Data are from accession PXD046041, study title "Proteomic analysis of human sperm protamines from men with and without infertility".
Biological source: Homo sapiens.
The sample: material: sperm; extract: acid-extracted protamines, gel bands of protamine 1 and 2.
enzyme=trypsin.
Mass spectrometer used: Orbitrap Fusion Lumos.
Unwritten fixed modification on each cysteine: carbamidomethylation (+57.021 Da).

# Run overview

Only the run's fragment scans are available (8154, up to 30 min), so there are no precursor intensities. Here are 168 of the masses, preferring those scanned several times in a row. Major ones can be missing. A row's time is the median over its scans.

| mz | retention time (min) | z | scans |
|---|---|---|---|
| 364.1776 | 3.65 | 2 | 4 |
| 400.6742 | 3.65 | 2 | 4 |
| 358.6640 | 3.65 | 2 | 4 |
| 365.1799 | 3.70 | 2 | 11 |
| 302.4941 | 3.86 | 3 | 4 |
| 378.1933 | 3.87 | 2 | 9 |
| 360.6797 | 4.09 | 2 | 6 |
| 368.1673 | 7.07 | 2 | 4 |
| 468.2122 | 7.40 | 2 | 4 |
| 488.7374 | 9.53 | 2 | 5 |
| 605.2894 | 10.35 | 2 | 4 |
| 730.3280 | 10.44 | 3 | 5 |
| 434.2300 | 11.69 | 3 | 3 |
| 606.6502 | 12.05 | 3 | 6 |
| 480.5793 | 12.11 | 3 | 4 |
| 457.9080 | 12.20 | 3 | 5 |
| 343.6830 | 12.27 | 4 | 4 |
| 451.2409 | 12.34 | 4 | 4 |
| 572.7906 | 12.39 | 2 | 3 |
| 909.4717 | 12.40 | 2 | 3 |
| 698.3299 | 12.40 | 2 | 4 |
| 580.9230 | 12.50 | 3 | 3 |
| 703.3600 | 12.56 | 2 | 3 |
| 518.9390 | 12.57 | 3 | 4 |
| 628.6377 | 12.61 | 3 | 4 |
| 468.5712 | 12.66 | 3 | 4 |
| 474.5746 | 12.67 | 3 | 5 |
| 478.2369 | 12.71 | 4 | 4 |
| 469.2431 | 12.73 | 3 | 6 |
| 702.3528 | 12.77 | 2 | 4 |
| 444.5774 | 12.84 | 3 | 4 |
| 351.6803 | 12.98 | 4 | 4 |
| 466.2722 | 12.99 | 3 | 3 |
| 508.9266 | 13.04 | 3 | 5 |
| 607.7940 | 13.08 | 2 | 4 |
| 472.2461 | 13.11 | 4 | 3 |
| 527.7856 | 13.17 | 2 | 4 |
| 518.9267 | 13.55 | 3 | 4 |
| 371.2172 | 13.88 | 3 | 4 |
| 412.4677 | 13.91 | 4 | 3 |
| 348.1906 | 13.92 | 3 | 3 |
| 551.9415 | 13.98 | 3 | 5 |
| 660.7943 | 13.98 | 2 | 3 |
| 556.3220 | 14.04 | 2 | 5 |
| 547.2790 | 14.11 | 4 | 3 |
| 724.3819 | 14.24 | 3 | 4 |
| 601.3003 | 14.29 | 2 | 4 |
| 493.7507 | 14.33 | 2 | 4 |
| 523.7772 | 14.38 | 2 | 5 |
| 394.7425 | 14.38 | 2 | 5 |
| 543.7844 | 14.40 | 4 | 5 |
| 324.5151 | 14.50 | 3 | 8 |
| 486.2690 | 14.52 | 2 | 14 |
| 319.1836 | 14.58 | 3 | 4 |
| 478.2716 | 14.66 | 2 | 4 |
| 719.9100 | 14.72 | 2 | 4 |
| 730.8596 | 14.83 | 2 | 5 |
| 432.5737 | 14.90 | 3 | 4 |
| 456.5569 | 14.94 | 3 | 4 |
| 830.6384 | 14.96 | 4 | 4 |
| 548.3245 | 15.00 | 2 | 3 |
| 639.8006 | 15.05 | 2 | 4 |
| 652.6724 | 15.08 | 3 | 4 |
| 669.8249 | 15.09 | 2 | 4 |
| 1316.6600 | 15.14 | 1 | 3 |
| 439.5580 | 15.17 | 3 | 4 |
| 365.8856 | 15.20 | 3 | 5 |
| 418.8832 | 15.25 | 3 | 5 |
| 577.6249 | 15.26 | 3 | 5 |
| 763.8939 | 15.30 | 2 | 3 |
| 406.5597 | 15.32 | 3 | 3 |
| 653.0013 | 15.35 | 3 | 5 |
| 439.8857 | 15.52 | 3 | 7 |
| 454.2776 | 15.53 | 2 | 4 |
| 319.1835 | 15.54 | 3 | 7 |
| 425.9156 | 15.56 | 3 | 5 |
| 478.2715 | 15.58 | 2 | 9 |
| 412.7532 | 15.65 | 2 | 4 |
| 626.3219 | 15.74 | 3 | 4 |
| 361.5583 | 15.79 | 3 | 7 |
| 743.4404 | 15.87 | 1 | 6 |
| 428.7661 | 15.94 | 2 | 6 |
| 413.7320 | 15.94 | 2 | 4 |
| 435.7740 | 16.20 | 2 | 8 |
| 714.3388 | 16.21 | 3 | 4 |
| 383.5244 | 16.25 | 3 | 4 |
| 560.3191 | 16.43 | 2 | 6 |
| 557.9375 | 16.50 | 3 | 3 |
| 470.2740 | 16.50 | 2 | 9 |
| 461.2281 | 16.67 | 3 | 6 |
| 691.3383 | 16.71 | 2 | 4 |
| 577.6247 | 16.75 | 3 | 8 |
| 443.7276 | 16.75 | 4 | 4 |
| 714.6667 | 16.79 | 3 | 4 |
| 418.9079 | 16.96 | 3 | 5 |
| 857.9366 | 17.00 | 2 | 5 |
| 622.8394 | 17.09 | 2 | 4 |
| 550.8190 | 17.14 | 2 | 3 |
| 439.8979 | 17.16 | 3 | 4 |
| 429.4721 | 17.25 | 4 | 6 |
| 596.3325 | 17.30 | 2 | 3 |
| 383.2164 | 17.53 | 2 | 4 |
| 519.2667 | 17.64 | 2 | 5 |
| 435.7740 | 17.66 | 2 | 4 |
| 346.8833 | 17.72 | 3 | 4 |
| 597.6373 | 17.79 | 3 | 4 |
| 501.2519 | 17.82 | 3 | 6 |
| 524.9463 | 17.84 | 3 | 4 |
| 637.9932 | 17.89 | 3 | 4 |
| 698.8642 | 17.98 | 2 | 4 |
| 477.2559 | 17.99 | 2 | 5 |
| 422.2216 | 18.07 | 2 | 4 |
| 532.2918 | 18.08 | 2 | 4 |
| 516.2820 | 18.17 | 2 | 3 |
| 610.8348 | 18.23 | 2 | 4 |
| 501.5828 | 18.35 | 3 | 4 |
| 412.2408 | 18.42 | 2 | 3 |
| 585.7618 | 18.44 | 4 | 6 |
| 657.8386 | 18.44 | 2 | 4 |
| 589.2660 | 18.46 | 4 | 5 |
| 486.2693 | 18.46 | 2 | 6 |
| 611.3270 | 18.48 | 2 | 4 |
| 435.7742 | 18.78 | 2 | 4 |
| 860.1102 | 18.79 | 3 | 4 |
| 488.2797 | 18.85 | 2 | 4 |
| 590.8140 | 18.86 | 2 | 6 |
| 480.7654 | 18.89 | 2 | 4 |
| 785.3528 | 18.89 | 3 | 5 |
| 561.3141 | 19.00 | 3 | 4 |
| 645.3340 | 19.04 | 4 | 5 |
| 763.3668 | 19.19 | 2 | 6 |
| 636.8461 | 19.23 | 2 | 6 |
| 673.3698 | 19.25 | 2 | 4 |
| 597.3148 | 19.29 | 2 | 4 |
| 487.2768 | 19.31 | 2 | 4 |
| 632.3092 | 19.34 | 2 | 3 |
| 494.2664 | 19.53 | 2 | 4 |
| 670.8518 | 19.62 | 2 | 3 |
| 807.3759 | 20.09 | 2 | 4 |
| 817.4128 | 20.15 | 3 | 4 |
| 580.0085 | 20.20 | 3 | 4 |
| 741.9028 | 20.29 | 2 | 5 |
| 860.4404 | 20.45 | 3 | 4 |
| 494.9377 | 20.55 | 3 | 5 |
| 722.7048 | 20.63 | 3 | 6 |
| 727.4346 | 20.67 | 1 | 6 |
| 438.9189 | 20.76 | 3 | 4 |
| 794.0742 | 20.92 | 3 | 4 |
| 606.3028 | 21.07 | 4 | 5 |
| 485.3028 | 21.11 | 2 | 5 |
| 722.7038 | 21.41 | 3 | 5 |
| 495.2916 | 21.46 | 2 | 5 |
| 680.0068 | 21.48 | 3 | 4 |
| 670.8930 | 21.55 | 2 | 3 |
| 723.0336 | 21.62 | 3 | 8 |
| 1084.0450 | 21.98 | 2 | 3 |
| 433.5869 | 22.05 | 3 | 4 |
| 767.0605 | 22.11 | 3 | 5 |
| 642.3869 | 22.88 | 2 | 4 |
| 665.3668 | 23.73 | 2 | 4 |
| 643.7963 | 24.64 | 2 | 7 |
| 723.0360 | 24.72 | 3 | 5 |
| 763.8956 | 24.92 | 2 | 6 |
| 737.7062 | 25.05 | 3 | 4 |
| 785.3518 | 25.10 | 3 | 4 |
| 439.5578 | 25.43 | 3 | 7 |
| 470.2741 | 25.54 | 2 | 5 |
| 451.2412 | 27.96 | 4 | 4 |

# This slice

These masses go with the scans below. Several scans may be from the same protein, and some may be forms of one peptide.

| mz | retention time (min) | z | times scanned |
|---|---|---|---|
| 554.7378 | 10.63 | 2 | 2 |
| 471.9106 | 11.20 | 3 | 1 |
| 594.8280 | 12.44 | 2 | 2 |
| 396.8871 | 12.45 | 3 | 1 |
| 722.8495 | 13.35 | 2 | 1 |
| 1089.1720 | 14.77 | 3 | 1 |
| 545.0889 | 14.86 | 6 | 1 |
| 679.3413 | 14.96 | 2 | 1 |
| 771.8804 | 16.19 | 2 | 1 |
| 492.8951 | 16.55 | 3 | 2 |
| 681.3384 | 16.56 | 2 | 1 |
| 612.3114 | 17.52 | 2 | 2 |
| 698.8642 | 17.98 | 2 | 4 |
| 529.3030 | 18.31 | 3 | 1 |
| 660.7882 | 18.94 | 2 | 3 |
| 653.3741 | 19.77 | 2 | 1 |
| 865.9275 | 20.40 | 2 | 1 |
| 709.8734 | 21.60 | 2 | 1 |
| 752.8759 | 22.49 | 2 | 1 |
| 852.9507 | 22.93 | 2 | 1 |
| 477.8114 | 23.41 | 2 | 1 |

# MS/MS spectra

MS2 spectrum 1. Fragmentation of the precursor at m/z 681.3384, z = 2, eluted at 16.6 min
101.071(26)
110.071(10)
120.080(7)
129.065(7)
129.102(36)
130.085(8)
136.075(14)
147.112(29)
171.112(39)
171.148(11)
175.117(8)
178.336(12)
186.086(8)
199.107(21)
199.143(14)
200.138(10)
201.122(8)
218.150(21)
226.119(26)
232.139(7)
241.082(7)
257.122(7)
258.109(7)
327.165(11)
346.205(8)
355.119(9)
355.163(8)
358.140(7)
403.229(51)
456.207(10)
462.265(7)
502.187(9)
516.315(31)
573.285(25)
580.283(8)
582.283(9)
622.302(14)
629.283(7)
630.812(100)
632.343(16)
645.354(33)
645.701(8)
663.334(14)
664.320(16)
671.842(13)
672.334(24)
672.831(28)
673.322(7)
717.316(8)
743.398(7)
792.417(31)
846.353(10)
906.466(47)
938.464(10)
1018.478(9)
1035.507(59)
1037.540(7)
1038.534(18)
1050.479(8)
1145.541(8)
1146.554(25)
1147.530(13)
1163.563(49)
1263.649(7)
Best hit: TPQENFEIGQAK
Conf.: 0.99
From: Transketolase-like protein 2 (TKTL2, Q9H0I9)
Ions assigned:
imm Q 101.071
imm F 120.080
y1-H2O+ 129.102
y1-NH3+ 130.085
y1+ 147.112
a2+ 171.112
GQ internal 186.086
b2+ 199.107
y2-H2O+ 200.138
y2-NH3+ 201.122
y2+ 218.150
PQ internal 226.119
GQA internal 257.122
QE internal 258.109
b3+ 327.165
y3+ 346.205
y4+ 403.229
b4+ 456.207
y5+ 516.315
y10-H2O++ 573.285
y10++ 582.283
y11-NH3++ 622.302
y11++ 630.812
y6+ 645.354
parent-H2O++ 672.334
parent-H2O++ isotope 672.831
b6+ 717.316
y7+ 792.417
b7+ 846.353
y8+ 906.466
y9-NH3+ 1018.478
y9+ 1035.507
y10+ 1163.563

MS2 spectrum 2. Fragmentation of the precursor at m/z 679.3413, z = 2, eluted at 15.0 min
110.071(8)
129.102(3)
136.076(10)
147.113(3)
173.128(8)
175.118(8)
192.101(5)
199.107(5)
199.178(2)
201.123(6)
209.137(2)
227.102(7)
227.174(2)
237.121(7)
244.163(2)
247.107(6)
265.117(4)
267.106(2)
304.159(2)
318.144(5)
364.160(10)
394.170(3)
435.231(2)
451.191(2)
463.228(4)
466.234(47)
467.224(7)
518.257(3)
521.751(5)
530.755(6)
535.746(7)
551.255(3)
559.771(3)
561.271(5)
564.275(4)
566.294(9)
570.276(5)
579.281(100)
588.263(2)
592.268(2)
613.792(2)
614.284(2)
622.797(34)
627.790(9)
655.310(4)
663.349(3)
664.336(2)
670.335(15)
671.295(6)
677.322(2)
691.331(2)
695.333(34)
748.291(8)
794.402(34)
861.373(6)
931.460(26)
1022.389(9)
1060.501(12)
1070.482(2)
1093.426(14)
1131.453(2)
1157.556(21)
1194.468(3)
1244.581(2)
Best hit: LSPEHVEVYER
Conf.: 0.99
From: Protamine-2 (PRM2, P04554)
Ions assigned:
imm H 110.071
imm Y 136.076
a2+ 173.128
y1+ 175.118
PE-CO internal 199.107
b2+ 201.123
PE internal 227.102
EH internal 267.106
y2+ 304.159
PEH internal 364.160
SPEH internal 451.191
PEHV internal 463.228
y7++ 466.234
y3+ 467.224
y8-H2O++ 521.751
y8++ 530.755
b5+ 564.275
y4+ 566.294
y9-H2O++ 570.276
y9++ 579.281
PEHVE internal 592.268
y10-H2O++ 613.792
y10-NH3++ 614.284
y10++ 622.797
b6+ 663.349
parent-H2O++ 670.335
y5-H2O+ 677.322
y5+ 695.333
y6+ 794.402
y7+ 931.460
y8+ 1060.501
y9+ 1157.556
y10+ 1244.581

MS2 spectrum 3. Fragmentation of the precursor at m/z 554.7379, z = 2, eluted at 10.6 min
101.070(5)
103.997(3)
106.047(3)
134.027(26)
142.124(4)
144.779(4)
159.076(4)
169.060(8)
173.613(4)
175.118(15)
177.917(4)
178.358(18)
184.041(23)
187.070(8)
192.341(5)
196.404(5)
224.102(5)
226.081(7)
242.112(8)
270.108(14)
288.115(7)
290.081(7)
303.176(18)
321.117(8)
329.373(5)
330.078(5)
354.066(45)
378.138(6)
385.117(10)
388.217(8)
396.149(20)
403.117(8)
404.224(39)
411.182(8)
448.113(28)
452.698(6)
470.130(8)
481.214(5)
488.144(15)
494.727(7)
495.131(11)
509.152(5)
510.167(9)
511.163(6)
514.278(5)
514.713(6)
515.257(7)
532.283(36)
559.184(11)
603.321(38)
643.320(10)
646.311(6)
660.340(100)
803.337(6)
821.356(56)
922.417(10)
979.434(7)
Best hit: unknown

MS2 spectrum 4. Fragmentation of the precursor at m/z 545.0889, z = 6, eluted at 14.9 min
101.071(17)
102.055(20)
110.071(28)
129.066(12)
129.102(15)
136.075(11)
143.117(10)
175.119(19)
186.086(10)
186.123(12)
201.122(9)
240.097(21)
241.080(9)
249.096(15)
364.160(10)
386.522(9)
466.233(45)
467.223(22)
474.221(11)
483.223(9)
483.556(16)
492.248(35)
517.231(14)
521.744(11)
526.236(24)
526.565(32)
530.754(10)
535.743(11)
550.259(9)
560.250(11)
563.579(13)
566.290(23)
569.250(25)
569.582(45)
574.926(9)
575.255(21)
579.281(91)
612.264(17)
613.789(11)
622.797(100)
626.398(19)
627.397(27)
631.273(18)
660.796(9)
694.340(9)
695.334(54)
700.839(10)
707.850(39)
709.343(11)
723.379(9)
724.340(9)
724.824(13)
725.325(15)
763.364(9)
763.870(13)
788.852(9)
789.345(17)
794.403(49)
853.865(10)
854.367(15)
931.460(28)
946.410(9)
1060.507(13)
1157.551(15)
Compared with scan 2, the neutral mass is about 1907.82 Da heavier. Shared peaks include that scan's y6+, y7+, y7++, y8+, y8++, y9+, y9++ and y10++.
Best hit: QQLHGQEQGHHGQEEQGLSPEHVEVYER
Conf.: 0.90
From: Protamine-2 (PRM2, P04554)
Ions assigned:
a1+ 101.071
imm E 102.055
imm H 110.071
imm Y 136.075
y1+ 175.119
GQ internal 186.086
LS internal 201.122
b2-NH3+ 240.097
PEH internal 364.160
y9+++ 386.522
y7++ 466.233
y3+ 467.223
y25^6 483.556
y8++ 530.754
y4+ 566.290
b15+++ 575.255
y9++ 579.281
y10-H2O++ 613.789
y10++ 622.797
b12-NH3++ 660.796
y5+ 695.334
y12++ 707.850
b13-NH3++ 724.824
b13-NH3++ isotope 725.325
y13-NH3++ 763.364
y13-NH3++ isotope 763.870
b14-H2O++ 788.852
b14-NH3++ 789.345
y6+ 794.403
b15-NH3++ 853.865
b15-NH3++ isotope 854.367
y7+ 931.460
b17-NH3++ 946.410
y8+ 1060.507
y9+ 1157.551

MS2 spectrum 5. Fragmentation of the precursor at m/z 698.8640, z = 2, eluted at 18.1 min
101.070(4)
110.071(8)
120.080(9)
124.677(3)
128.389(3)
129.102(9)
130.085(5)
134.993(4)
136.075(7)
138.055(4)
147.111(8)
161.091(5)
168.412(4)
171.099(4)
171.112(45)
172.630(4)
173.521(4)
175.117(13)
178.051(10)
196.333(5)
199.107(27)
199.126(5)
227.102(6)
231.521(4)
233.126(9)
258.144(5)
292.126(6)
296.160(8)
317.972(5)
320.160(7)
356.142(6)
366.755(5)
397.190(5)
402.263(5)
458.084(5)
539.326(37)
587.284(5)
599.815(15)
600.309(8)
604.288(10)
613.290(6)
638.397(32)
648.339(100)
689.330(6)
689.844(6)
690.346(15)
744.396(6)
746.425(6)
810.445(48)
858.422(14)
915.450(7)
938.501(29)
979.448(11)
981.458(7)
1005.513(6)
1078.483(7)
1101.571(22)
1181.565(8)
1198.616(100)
Best hit: TPPYQGDVPPGIR
Conf.: 0.99
From: Isoform EP2D of Sperm-associated antigen 11B (SPAG11B, Q08648-4)
Ions assigned:
imm Q 101.070
imm Y 136.075
a2+ 171.112
y1+ 175.117
b2+ 199.107
YQ internal 292.126
b3+ 296.160
y5+ 539.326
b5+ 587.284
y11++ 599.815
y6+ 638.397
y12++ 648.339
parent-NH3++ 690.346
y8+ 810.445
y9+ 938.501
y10+ 1101.571
y11+ 1198.616

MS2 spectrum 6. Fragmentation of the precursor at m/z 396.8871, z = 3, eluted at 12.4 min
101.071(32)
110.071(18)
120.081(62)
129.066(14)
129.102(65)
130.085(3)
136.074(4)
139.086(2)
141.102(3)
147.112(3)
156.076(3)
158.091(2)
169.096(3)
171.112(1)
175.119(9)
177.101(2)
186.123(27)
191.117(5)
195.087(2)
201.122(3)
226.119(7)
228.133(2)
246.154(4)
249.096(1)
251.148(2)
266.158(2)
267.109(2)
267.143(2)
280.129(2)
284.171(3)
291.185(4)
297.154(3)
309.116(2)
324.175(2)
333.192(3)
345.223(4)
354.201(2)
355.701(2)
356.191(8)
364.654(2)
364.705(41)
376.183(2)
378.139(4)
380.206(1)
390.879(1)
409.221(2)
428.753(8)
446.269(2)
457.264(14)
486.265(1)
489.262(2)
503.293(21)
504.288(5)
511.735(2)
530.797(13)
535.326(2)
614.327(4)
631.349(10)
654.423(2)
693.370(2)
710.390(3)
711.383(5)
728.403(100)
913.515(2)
Best hit: GAFGKPQGTVAR
Conf.: 0.99
From: Large ribosomal subunit protein uL16 (RPL10, P27635) (or a close relative)
Ions assigned:
a2+ 101.071
imm F 120.081
b2+ 129.066
y1-NH3+ 158.091
VA internal 171.112
y1+ 175.119
GK internal 186.123
TV internal 201.122
PQ internal 226.119
y2+ 246.154
FGK internal 333.192
y3+ 345.223
y10+++ 354.201
y7-H2O++ 355.701
y7-NH3++ 356.191
y7++ 364.705
parent-H2O+++ 390.879
y8++ 428.753
y4+ 446.269
y9++ 457.264
y5-NH3+ 486.265
y5+ 503.293
y10++ 530.797
y6-NH3+ 614.327
y6+ 631.349
y7-H2O+ 710.390
y7-NH3+ 711.383
y7+ 728.403
y9+ 913.515

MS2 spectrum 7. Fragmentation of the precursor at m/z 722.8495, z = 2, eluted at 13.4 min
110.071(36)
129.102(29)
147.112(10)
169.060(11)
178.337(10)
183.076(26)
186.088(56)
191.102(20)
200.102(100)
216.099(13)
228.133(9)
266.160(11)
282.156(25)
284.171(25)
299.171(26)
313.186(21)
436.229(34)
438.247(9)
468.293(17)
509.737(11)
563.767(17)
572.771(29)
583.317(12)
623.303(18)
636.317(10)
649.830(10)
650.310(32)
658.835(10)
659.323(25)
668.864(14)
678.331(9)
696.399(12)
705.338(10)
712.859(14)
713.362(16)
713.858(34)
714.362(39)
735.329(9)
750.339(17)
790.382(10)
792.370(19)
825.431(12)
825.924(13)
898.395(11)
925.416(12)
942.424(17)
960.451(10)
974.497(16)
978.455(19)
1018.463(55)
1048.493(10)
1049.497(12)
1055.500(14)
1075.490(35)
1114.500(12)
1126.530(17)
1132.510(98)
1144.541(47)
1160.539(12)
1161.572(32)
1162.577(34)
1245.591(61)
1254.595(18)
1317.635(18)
Best hit: AQLGGPEAAKSDETA
Conf.: 0.99
From: Heat shock protein beta-1 (HSPB1, P04792)
Ions assigned:
b2-NH3+ 183.076
y2+ 191.102
b2+ 200.102
LGG internal 228.133
QLG internal 299.171
b3+ 313.186
y10++ 509.737
y13++ 623.303
b14++ 678.331
y8+ 792.370
y10+ 1018.463
y11+ 1075.490
y12-H2O+ 1114.500
y12+ 1132.510
y13+ 1245.591
b13+ 1254.595

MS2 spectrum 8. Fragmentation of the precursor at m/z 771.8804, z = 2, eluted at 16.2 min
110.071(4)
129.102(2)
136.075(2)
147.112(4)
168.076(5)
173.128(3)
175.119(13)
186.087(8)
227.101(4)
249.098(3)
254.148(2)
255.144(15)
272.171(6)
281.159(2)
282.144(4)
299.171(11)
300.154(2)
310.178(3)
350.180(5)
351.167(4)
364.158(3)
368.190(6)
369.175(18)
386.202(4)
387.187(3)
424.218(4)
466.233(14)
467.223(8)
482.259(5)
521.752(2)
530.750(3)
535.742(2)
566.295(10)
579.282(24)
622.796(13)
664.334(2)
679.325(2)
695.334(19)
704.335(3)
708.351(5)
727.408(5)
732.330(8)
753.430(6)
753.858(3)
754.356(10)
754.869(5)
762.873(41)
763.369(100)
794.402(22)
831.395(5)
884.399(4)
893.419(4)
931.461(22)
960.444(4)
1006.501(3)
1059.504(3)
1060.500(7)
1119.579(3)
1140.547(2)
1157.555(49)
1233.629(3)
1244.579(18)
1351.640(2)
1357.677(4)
Compared with scan 2, the neutral mass is about 185.08 Da heavier. Recurring here: scan 2's y7+, y7++, y8+, y8++, y9+, y9++, y10+ and y10++. Shifted by that mass: that scan's b2+ to 386.202 (b4+ here).
Best hit: QGLSPEHVEVYER
Conf.: 0.99
From: Protamine-2 (PRM2, P04554)
Ions assigned:
imm H 110.071
imm Y 136.075
b2-H2O+ 168.076
y1+ 175.119
b2+ 186.087
PE internal 227.101
b3-H2O+ 281.159
b3-NH3+ 282.144
b3+ 299.171
PEH internal 364.158
b4-H2O+ 368.190
b4-NH3+ 369.175
b4+ 386.202
y7++ 466.233
y3+ 467.223
y8-H2O++ 521.752
y8++ 530.750
y4+ 566.295
y9++ 579.282
y10++ 622.796
y5+ 695.334
b7-NH3+ 732.330
parent-H2O++ 762.873
parent-NH3++ 763.369
y6+ 794.402
b8-NH3+ 831.395
y7+ 931.461
b9-NH3+ 960.444
b10-NH3+ 1059.504
y8+ 1060.500
y9+ 1157.555
y10+ 1244.579
y11+ 1357.677

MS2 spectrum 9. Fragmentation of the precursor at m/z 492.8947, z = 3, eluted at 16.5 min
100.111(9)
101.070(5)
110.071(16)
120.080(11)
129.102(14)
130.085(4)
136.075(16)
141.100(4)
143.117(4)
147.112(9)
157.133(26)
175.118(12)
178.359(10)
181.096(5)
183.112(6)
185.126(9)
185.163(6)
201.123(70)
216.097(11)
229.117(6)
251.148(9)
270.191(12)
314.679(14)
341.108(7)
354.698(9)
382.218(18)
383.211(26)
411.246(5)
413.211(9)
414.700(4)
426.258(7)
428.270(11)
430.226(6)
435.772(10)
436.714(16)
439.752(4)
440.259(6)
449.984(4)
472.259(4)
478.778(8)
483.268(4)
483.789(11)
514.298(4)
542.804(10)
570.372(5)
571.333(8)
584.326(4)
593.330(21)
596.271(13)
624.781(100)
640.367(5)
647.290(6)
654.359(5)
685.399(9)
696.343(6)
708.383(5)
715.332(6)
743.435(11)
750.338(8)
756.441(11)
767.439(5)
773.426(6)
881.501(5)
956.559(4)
Best hit: DLGGFDEDAEPRR
Conf.: 0.99
From: 45 kDa calcium-binding protein (SDF4, Q9BRK5)
Ions assigned:
imm F 120.080
y1+ 175.118
a2+ 201.123
b2+ 229.117
y5++ 314.679
y3-NH3+ 411.246
y3+ 428.270
y7++ 436.714
y10++ 596.271
y11++ 624.781

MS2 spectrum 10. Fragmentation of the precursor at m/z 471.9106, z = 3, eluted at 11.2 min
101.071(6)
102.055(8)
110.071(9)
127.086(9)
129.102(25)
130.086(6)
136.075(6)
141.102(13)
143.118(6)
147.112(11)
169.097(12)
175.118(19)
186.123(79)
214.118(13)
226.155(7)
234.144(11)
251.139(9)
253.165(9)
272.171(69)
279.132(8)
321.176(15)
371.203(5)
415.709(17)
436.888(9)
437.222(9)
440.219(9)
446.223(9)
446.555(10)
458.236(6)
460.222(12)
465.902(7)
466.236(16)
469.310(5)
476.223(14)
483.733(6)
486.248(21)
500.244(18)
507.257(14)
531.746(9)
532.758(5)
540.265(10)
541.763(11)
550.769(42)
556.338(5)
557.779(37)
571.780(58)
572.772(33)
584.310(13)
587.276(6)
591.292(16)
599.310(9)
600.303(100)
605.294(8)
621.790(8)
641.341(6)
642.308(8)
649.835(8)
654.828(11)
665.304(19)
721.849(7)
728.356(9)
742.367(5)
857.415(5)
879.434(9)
Best hit: LRGAGEGSEREPR
Conf.: 0.99
From: Uncharacterized protein C20orf144 (C20orf144, Q9BQM9)
Ions assigned:
imm E 102.055
b2-NH3++ 127.086
y1+ 175.118
b2-NH3+ 253.165
y2+ 272.171
b7++ 321.176
y7++ 415.709
parent-H2O+++ 465.902
parent-NH3+++ 466.236
b10++ 507.257
b11++ 571.780
y11++ 572.772
b6+ 584.310
b7+ 641.341
y12-NH3++ 642.308
b8+ 728.356
b9+ 857.415

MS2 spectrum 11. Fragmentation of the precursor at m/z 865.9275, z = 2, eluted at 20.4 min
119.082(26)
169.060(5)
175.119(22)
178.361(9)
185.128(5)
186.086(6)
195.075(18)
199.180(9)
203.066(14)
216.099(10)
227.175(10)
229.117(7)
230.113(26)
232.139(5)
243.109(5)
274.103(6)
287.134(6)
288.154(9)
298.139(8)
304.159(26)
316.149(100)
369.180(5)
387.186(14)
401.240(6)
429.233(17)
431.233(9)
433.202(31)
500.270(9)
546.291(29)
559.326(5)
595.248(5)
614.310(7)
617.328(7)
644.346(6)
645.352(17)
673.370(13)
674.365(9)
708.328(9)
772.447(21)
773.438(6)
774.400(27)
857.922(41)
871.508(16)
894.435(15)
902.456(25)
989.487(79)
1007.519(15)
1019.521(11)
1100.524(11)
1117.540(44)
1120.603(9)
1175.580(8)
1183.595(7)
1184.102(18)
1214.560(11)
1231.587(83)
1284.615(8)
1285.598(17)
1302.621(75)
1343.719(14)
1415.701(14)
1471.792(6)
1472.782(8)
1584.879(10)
Best hit: SDLLANQSQEVLEER
Conf.: 0.99
From: Spermatogenesis-associated protein 19, mitochondrial (SPATA19, Q7Z5L4)
Ions assigned:
y1+ 175.119
LA internal 185.128
AN internal 186.086
LL-CO internal 199.180
b2+ 203.066
QS internal 216.099
LL internal 227.175
DL internal 229.117
NQ internal 243.109
y2-NH3+ 287.134
a3+ 288.154
b3-H2O+ 298.139
y2+ 304.159
b3+ 316.149
a4+ 401.240
b4+ 429.233
y3+ 433.202
b5+ 500.270
y4+ 546.291
b6+ 614.310
y5+ 645.352
y6+ 774.400
y7+ 902.456
y8+ 989.487
y9-NH3+ 1100.524
y9+ 1117.540
y10-NH3+ 1214.560
y10+ 1231.587
y11-H2O+ 1284.615
y11-NH3+ 1285.598
y11+ 1302.621
y12+ 1415.701

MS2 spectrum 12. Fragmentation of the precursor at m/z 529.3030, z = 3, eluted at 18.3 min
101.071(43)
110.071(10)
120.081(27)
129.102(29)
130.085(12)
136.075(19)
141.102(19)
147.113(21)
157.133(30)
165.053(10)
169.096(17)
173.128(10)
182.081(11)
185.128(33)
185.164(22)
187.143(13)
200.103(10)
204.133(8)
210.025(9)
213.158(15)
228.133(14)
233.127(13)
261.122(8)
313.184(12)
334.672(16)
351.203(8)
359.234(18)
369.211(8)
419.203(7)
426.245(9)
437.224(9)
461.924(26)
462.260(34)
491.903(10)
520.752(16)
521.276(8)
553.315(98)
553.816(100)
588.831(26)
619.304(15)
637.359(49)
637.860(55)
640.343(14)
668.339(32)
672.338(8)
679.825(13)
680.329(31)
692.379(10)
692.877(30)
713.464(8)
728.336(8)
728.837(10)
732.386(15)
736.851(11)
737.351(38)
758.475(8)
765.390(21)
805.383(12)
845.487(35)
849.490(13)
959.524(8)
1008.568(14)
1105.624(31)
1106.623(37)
Best hit: LAQPAPYSAIKEAVK
Conf.: 0.99
From: Glyceraldehyde-3-phosphate dehydrogenase, testis-specific (GAPDHS, O14556)
Ions assigned:
imm Q 101.071
y1-H2O+ 129.102
y1-NH3+ 130.085
imm Y 136.075
y1+ 147.113
a2+ 157.133
b2+ 185.128
b3+ 313.184
y10++ 553.315
y10++ isotope 553.816
y11++ 588.831
y12++ 637.359
y12++ isotope 637.860
y13-H2O++ 692.379
y13-NH3++ 692.877
y7+ 758.475
y9+ 1008.568
y10+ 1105.624
y10+ isotope 1106.623

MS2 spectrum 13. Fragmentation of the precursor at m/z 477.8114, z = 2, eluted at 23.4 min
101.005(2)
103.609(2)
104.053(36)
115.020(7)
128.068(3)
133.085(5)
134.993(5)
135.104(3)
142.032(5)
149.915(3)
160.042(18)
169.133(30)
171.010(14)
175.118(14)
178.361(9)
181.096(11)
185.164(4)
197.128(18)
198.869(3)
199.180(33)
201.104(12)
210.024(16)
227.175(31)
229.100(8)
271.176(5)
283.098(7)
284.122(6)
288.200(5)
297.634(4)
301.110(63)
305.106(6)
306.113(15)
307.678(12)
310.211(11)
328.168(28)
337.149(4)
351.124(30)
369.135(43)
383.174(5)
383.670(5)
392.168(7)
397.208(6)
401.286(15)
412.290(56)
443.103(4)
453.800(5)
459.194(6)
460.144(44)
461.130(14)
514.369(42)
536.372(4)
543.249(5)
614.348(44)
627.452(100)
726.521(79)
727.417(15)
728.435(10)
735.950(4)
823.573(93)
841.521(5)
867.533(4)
Best hit: MPVLLLLR
Conf.: 0.99
From: Uncharacterized protein C20orf144 (C20orf144, Q9BQM9)
Ions assigned:
imm M 104.053
PV-CO internal 169.133
y1+ 175.118
PV internal 197.128
LL-CO internal 199.180
a2+ 201.104
LL internal 227.175
b2+ 229.100
y2-NH3+ 271.176
y2+ 288.200
PVL internal 310.211
b3+ 328.168
y3+ 401.286
y7++ 412.290
y4+ 514.369
y5+ 627.452
y6+ 726.521
y7+ 823.573

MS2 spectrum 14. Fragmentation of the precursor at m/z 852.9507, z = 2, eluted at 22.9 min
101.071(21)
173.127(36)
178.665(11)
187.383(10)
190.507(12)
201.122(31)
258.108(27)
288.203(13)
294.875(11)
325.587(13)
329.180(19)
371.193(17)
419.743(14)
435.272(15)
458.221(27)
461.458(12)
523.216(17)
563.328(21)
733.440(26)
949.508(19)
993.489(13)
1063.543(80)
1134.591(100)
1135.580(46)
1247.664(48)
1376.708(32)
Best hit: SLQELANSEAVQFLR
Conf.: 0.99
From: Synaptogyrin-4 (SYNGR4, O95473)
Ions assigned:
imm Q 101.071
a2+ 173.127
b2+ 201.122
QE internal 258.108
y2+ 288.203
b3+ 329.180
LQE internal 371.193
y3+ 435.272
b4+ 458.221
y4+ 563.328
y6+ 733.440
y8+ 949.508
y9+ 1063.543
y10+ 1134.591
y11+ 1247.664
y12+ 1376.708

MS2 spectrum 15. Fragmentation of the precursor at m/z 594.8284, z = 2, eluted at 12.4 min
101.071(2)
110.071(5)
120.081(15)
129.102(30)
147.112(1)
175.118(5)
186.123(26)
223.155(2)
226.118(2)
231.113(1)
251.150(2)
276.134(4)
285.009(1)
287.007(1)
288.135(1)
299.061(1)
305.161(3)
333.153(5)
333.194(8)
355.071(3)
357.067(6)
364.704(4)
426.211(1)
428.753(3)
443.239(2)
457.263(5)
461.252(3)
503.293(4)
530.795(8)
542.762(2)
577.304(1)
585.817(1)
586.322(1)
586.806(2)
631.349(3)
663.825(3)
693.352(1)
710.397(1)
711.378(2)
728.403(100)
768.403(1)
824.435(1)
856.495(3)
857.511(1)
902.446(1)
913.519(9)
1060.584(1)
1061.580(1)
Same neutral mass as scan 6, in a different charge state and at about the same time. The peaks in common include scan 6's y5+, y6+, y7+, y7++, y8++, y9+, y9++ and y10++.
Best hit: GAFGKPQGTVAR
Conf.: 0.99
From: Large ribosomal subunit protein uL16 (RPL10, P27635) (or a close relative)
Ions assigned:
a2+ 101.071
imm F 120.081
y1+ 175.118
GK internal 186.123
PQ internal 226.118
b3+ 276.134
a4+ 305.161
b4+ 333.153
FGK internal 333.194
y7++ 364.704
y8++ 428.753
b5-H2O+ 443.239
y9++ 457.263
b5+ 461.252
y5+ 503.293
y10++ 530.795
parent-H2O++ 585.817
parent-H2O++ isotope 586.322
y6+ 631.349
y7-H2O+ 710.397
y7-NH3+ 711.378
y7+ 728.403
y8+ 856.495
y9+ 913.519
y10+ 1060.584
y10+ isotope 1061.580

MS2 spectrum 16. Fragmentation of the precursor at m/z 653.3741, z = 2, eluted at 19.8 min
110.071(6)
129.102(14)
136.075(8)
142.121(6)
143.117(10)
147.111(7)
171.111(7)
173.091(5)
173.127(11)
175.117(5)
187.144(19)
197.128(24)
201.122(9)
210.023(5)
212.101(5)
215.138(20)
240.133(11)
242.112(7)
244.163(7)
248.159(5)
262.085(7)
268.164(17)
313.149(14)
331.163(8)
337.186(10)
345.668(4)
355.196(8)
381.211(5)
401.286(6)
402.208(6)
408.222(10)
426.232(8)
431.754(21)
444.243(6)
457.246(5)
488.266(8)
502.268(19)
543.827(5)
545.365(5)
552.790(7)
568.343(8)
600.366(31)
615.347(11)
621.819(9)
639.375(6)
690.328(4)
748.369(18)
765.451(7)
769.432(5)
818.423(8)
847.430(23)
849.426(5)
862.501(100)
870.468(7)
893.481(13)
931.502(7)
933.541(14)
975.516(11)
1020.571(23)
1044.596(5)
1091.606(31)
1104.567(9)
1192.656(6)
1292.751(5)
Best hit: LTASAPGYLAITK
Conf.: 0.99
From: Carboxypeptidase E (CPE, P16870)
Ions assigned:
y1-H2O+ 129.102
imm Y 136.075
y1+ 147.111
TA internal 173.091
a2+ 187.144
b2-H2O+ 197.128
b2+ 215.138
y2+ 248.159
b3-H2O+ 268.164
SAPG internal 313.149
TASA internal 331.163
b4-H2O+ 355.196
b5-H2O+ 426.232
y8++ 431.754
b5+ 444.243
y10-NH3++ 502.268
y5+ 545.365
PGYLAI internal 615.347
y7+ 765.451
y8+ 862.501
y9+ 933.541
y10+ 1020.571
y11+ 1091.606
y12+ 1192.656

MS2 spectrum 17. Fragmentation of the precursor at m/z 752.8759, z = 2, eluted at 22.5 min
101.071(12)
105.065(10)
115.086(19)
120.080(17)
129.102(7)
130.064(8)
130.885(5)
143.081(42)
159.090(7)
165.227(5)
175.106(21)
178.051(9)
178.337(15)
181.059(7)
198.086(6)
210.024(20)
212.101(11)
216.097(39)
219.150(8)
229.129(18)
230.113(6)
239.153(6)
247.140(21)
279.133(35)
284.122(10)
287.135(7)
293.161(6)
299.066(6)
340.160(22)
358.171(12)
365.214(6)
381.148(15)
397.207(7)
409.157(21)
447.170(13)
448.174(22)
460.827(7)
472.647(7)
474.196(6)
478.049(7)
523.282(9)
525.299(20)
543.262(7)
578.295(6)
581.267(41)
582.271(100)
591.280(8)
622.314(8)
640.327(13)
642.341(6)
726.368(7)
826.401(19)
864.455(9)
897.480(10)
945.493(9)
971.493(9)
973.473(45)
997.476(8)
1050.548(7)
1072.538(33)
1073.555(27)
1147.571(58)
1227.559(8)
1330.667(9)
Best hit: AASQPGELKDWFVG
Conf.: 0.80
From: Carboxypeptidase E (CPE, P16870), if the peptide is right
Ions assigned:
imm Q 101.071
a2+ 115.086
imm F 120.080
b2+ 143.081
imm W 159.090
y2+ 175.106
b3-H2O+ 212.101
b3+ 230.113
PGE internal 284.122
ASQ internal 287.135
b4-H2O+ 340.160
b4+ 358.171
PGEL internal 397.207
PGELK internal 525.299
PGELKD internal 640.327
y7+ 864.455
b10+ 997.476
y10+ 1147.571

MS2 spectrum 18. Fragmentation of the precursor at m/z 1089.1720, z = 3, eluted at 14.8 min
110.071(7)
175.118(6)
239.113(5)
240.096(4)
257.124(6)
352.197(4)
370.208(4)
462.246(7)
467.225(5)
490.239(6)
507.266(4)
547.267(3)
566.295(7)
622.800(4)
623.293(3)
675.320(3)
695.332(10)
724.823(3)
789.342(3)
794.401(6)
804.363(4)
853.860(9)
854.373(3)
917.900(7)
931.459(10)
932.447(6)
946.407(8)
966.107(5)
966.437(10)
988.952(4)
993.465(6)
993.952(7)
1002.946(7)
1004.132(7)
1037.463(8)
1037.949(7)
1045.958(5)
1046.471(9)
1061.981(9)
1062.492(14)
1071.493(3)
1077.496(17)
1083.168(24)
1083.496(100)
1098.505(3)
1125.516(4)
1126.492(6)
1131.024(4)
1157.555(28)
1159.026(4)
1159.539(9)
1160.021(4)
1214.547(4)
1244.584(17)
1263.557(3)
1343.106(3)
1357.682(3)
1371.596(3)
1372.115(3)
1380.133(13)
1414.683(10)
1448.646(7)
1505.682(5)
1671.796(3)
The same neutral mass as scan 4, in a different charge state and at about the same time. Recurring here: that scan's y1+, y3+, y4+, y5+, y6+, y7+, y9+ and y10++.
Best hit: QQLHGQEQGHHGQEEQGLSPEHVEVYER
Conf.: 0.99
From: Protamine-2 (PRM2, P04554)
Ions assigned:
imm H 110.071
y1+ 175.118
b2-H2O+ 239.113
b2-NH3+ 240.096
b2+ 257.124
b3-H2O+ 352.197
b3+ 370.208
y3+ 467.225
b4-NH3+ 490.239
b4+ 507.266
b5-NH3+ 547.267
y4+ 566.295
y10++ 622.800
b6-NH3+ 675.320
y5+ 695.332
b13-NH3++ 724.823
b14-NH3++ 789.342
y6+ 794.401
b7-NH3+ 804.363
b15-NH3++ 853.860
b16-NH3++ 917.900
y7+ 931.459
b17-NH3++ 946.407
y25+++ 966.107
y25+++ isotope 966.437
y17++ 993.465
b18-NH3++ 1002.946
b19-H2O++ 1045.958
b19-NH3++ 1046.471
y18++ 1061.981
y18++ isotope 1062.492
parent-H2O+++ 1083.168
parent-NH3+++ 1083.496
b10-H2O+ 1125.516
b10-NH3+ 1126.492
y9+ 1157.555
y20++ 1159.026
y21-NH3++ 1214.547
y10+ 1244.584
b11-NH3+ 1263.557
y23-NH3++ 1343.106
y11+ 1357.682
y24-NH3++ 1371.596
y24++ 1380.133
y12+ 1414.683
y25++ 1448.646
y14+ 1671.796

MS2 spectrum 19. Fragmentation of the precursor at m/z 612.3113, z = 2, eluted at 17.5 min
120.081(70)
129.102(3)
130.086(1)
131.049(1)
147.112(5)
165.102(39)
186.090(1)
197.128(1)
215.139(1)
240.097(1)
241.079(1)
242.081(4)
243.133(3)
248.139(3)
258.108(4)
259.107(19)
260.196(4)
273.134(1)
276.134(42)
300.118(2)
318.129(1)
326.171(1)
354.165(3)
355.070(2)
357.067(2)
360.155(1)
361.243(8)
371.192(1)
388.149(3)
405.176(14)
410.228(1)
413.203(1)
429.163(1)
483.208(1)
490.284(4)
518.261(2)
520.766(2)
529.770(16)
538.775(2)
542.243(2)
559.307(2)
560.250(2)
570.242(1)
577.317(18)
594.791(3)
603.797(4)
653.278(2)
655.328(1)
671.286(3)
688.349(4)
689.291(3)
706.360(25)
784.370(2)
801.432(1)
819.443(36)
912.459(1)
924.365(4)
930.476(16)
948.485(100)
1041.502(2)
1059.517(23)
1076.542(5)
Best hit: FQELESETLK
Conf.: 0.99
From: Prostatic acid phosphatase (ACP3, P15309)
Ions assigned:
imm F 120.081
y1-H2O+ 129.102
y1-NH3+ 130.086
y1+ 147.112
TL-H2O internal 197.128
TL internal 215.139
QE-H2O internal 240.097
EL internal 243.133
a2+ 248.139
QE internal 258.108
b2-NH3+ 259.107
y2+ 260.196
b2+ 276.134
SET-H2O internal 300.118
SET internal 318.129
y3+ 361.243
QEL internal 371.192
b3-NH3+ 388.149
b3+ 405.176
y7++ 410.228
y4+ 490.284
b4+ 518.261
y9-H2O++ 529.770
y9++ 538.775
y5-H2O+ 559.307
y5+ 577.317
parent-NH3++ 603.797
y6-H2O+ 688.349
y6+ 706.360
y7-H2O+ 801.432
y7+ 819.443
y8-H2O+ 930.476
y8+ 948.485
y9+ 1076.542

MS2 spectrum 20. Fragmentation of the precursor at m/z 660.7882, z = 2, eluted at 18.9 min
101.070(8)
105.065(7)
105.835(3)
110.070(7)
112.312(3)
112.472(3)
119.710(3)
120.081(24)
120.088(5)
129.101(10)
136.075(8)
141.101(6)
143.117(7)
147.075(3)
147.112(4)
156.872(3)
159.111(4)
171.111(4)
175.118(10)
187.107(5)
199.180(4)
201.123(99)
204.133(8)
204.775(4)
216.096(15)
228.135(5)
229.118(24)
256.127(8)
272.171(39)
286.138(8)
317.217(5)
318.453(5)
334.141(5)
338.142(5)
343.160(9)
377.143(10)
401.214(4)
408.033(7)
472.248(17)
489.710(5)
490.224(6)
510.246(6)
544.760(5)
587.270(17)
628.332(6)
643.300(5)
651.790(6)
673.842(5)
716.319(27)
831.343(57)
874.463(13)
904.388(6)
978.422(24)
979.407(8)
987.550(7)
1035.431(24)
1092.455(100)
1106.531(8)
Relative to scan 9, this peptide measures about 156.10 Da lighter. Recurring here: that scan's b2+ and y1+. Shifted by that mass: scan 9's y3+ to 272.171 (y2+ here).
Best hit: DLGGFDEDAEPR
Conf.: 0.99
From: 45 kDa calcium-binding protein (SDF4, Q9BRK5)
Ions assigned:
imm F 120.081
LG-CO internal 143.117
LG internal 171.111
y1+ 175.118
a2+ 201.123
LGG internal 228.135
b2+ 229.118
y2+ 272.171
b3+ 286.138
b4+ 343.160
GGFD internal 377.143
y3+ 401.214
y4+ 472.248
y8++ 489.710
b5+ 490.224
y5+ 587.270
parent-H2O++ 651.790
y6+ 716.319
y7+ 831.343
y8+ 978.422
y9+ 1035.431
y10+ 1092.455

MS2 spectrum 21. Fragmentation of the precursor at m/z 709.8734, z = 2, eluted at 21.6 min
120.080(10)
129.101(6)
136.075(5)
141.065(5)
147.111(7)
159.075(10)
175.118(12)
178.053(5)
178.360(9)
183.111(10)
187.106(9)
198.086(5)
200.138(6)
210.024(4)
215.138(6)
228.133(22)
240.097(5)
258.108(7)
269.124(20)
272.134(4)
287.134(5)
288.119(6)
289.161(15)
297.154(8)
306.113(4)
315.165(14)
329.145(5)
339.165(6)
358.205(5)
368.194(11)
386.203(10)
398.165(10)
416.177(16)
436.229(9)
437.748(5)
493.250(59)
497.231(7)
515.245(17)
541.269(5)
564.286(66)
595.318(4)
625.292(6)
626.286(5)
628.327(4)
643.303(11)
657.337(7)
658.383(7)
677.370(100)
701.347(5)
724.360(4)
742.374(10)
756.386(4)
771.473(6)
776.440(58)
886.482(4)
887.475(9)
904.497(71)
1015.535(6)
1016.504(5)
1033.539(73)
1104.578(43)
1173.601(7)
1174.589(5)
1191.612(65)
Best hit: GAVSAEQVIAGFNR
Conf.: 0.99
From: Prefoldin subunit 2 (PFDN2, Q9UHV9)
Ions assigned:
imm F 120.080
SA-H2O internal 141.065
SA internal 159.075
y1+ 175.118
VS internal 187.106
a3+ 200.138
b3+ 228.133
EQ-H2O internal 240.097
EQ internal 258.108
y2-NH3+ 272.134
SAE internal 288.119
y2+ 289.161
b4-H2O+ 297.154
b4+ 315.165
AEQ internal 329.145
a5+ 358.205
b5-H2O+ 368.194
b5+ 386.203
SAEQ internal 416.177
y3+ 436.229
y4+ 493.250
b6-H2O+ 497.231
b6+ 515.245
y5+ 564.286
b7-H2O+ 625.292
b7+ 643.303
y6+ 677.370
b8-H2O+ 724.360
b8+ 742.374
y7+ 776.440
y8-NH3+ 887.475
y8+ 904.497
y9-H2O+ 1015.535
y9-NH3+ 1016.504
y9+ 1033.539
y10+ 1104.578
y11-H2O+ 1173.601
y11-NH3+ 1174.589
y11+ 1191.612

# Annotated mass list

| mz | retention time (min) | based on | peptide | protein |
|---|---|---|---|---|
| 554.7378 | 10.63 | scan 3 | not assigned | - |
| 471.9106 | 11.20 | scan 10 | LRGAGEGSEREPR | C20orf144 |
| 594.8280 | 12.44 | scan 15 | GAFGKPQGTVAR | RPL10 (or a close relative) |
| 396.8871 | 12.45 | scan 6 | GAFGKPQGTVAR | RPL10 (or a close relative) |
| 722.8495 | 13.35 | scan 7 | AQLGGPEAAKSDETA | HSPB1 |
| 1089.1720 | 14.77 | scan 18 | QQLHGQEQGHHGQEEQGLSPEHVEVYER | PRM2 |
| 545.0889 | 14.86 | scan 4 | QQLHGQEQGHHGQEEQGLSPEHVEVYER | PRM2 |
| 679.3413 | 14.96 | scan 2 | LSPEHVEVYER | PRM2 |
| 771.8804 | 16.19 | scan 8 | QGLSPEHVEVYER | PRM2 |
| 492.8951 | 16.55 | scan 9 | DLGGFDEDAEPRR | SDF4 |
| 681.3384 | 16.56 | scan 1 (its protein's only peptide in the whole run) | TPQENFEIGQAK | TKTL2 (rests on one peptide) |
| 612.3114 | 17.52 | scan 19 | FQELESETLK | ACP3 |
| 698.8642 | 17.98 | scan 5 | TPPYQGDVPPGIR | SPAG11B |
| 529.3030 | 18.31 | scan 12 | LAQPAPYSAIKEAVK | GAPDHS |
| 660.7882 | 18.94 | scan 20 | DLGGFDEDAEPR | SDF4 |
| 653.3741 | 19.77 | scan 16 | LTASAPGYLAITK | CPE |
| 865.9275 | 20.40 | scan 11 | SDLLANQSQEVLEER | SPATA19 |
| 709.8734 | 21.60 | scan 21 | GAVSAEQVIAGFNR | PFDN2 |
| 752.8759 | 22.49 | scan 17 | AASQPGELKDWFVG (uncertain) | CPE, if the peptide is right |
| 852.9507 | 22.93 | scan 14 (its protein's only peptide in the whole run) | SLQELANSEAVQFLR | SYNGR4 (rests on one peptide) |
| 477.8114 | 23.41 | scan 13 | MPVLLLLR | C20orf144 |

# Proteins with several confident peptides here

- Scans 2, 4, 8 and 18: 3 peptides of Protamine-2 (PRM2, P04554). These scans cover residues 19-46 of its 102 residues.
- Scans 9 and 20: 2 peptides of 45 kDa calcium-binding protein (SDF4, Q9BRK5). These scans cover residues 86-98 of its 362 residues.
- Scans 10 and 13: 2 peptides of Uncharacterized protein C20orf144 (C20orf144, Q9BQM9). These scans cover residues 80-100 of its 153 residues.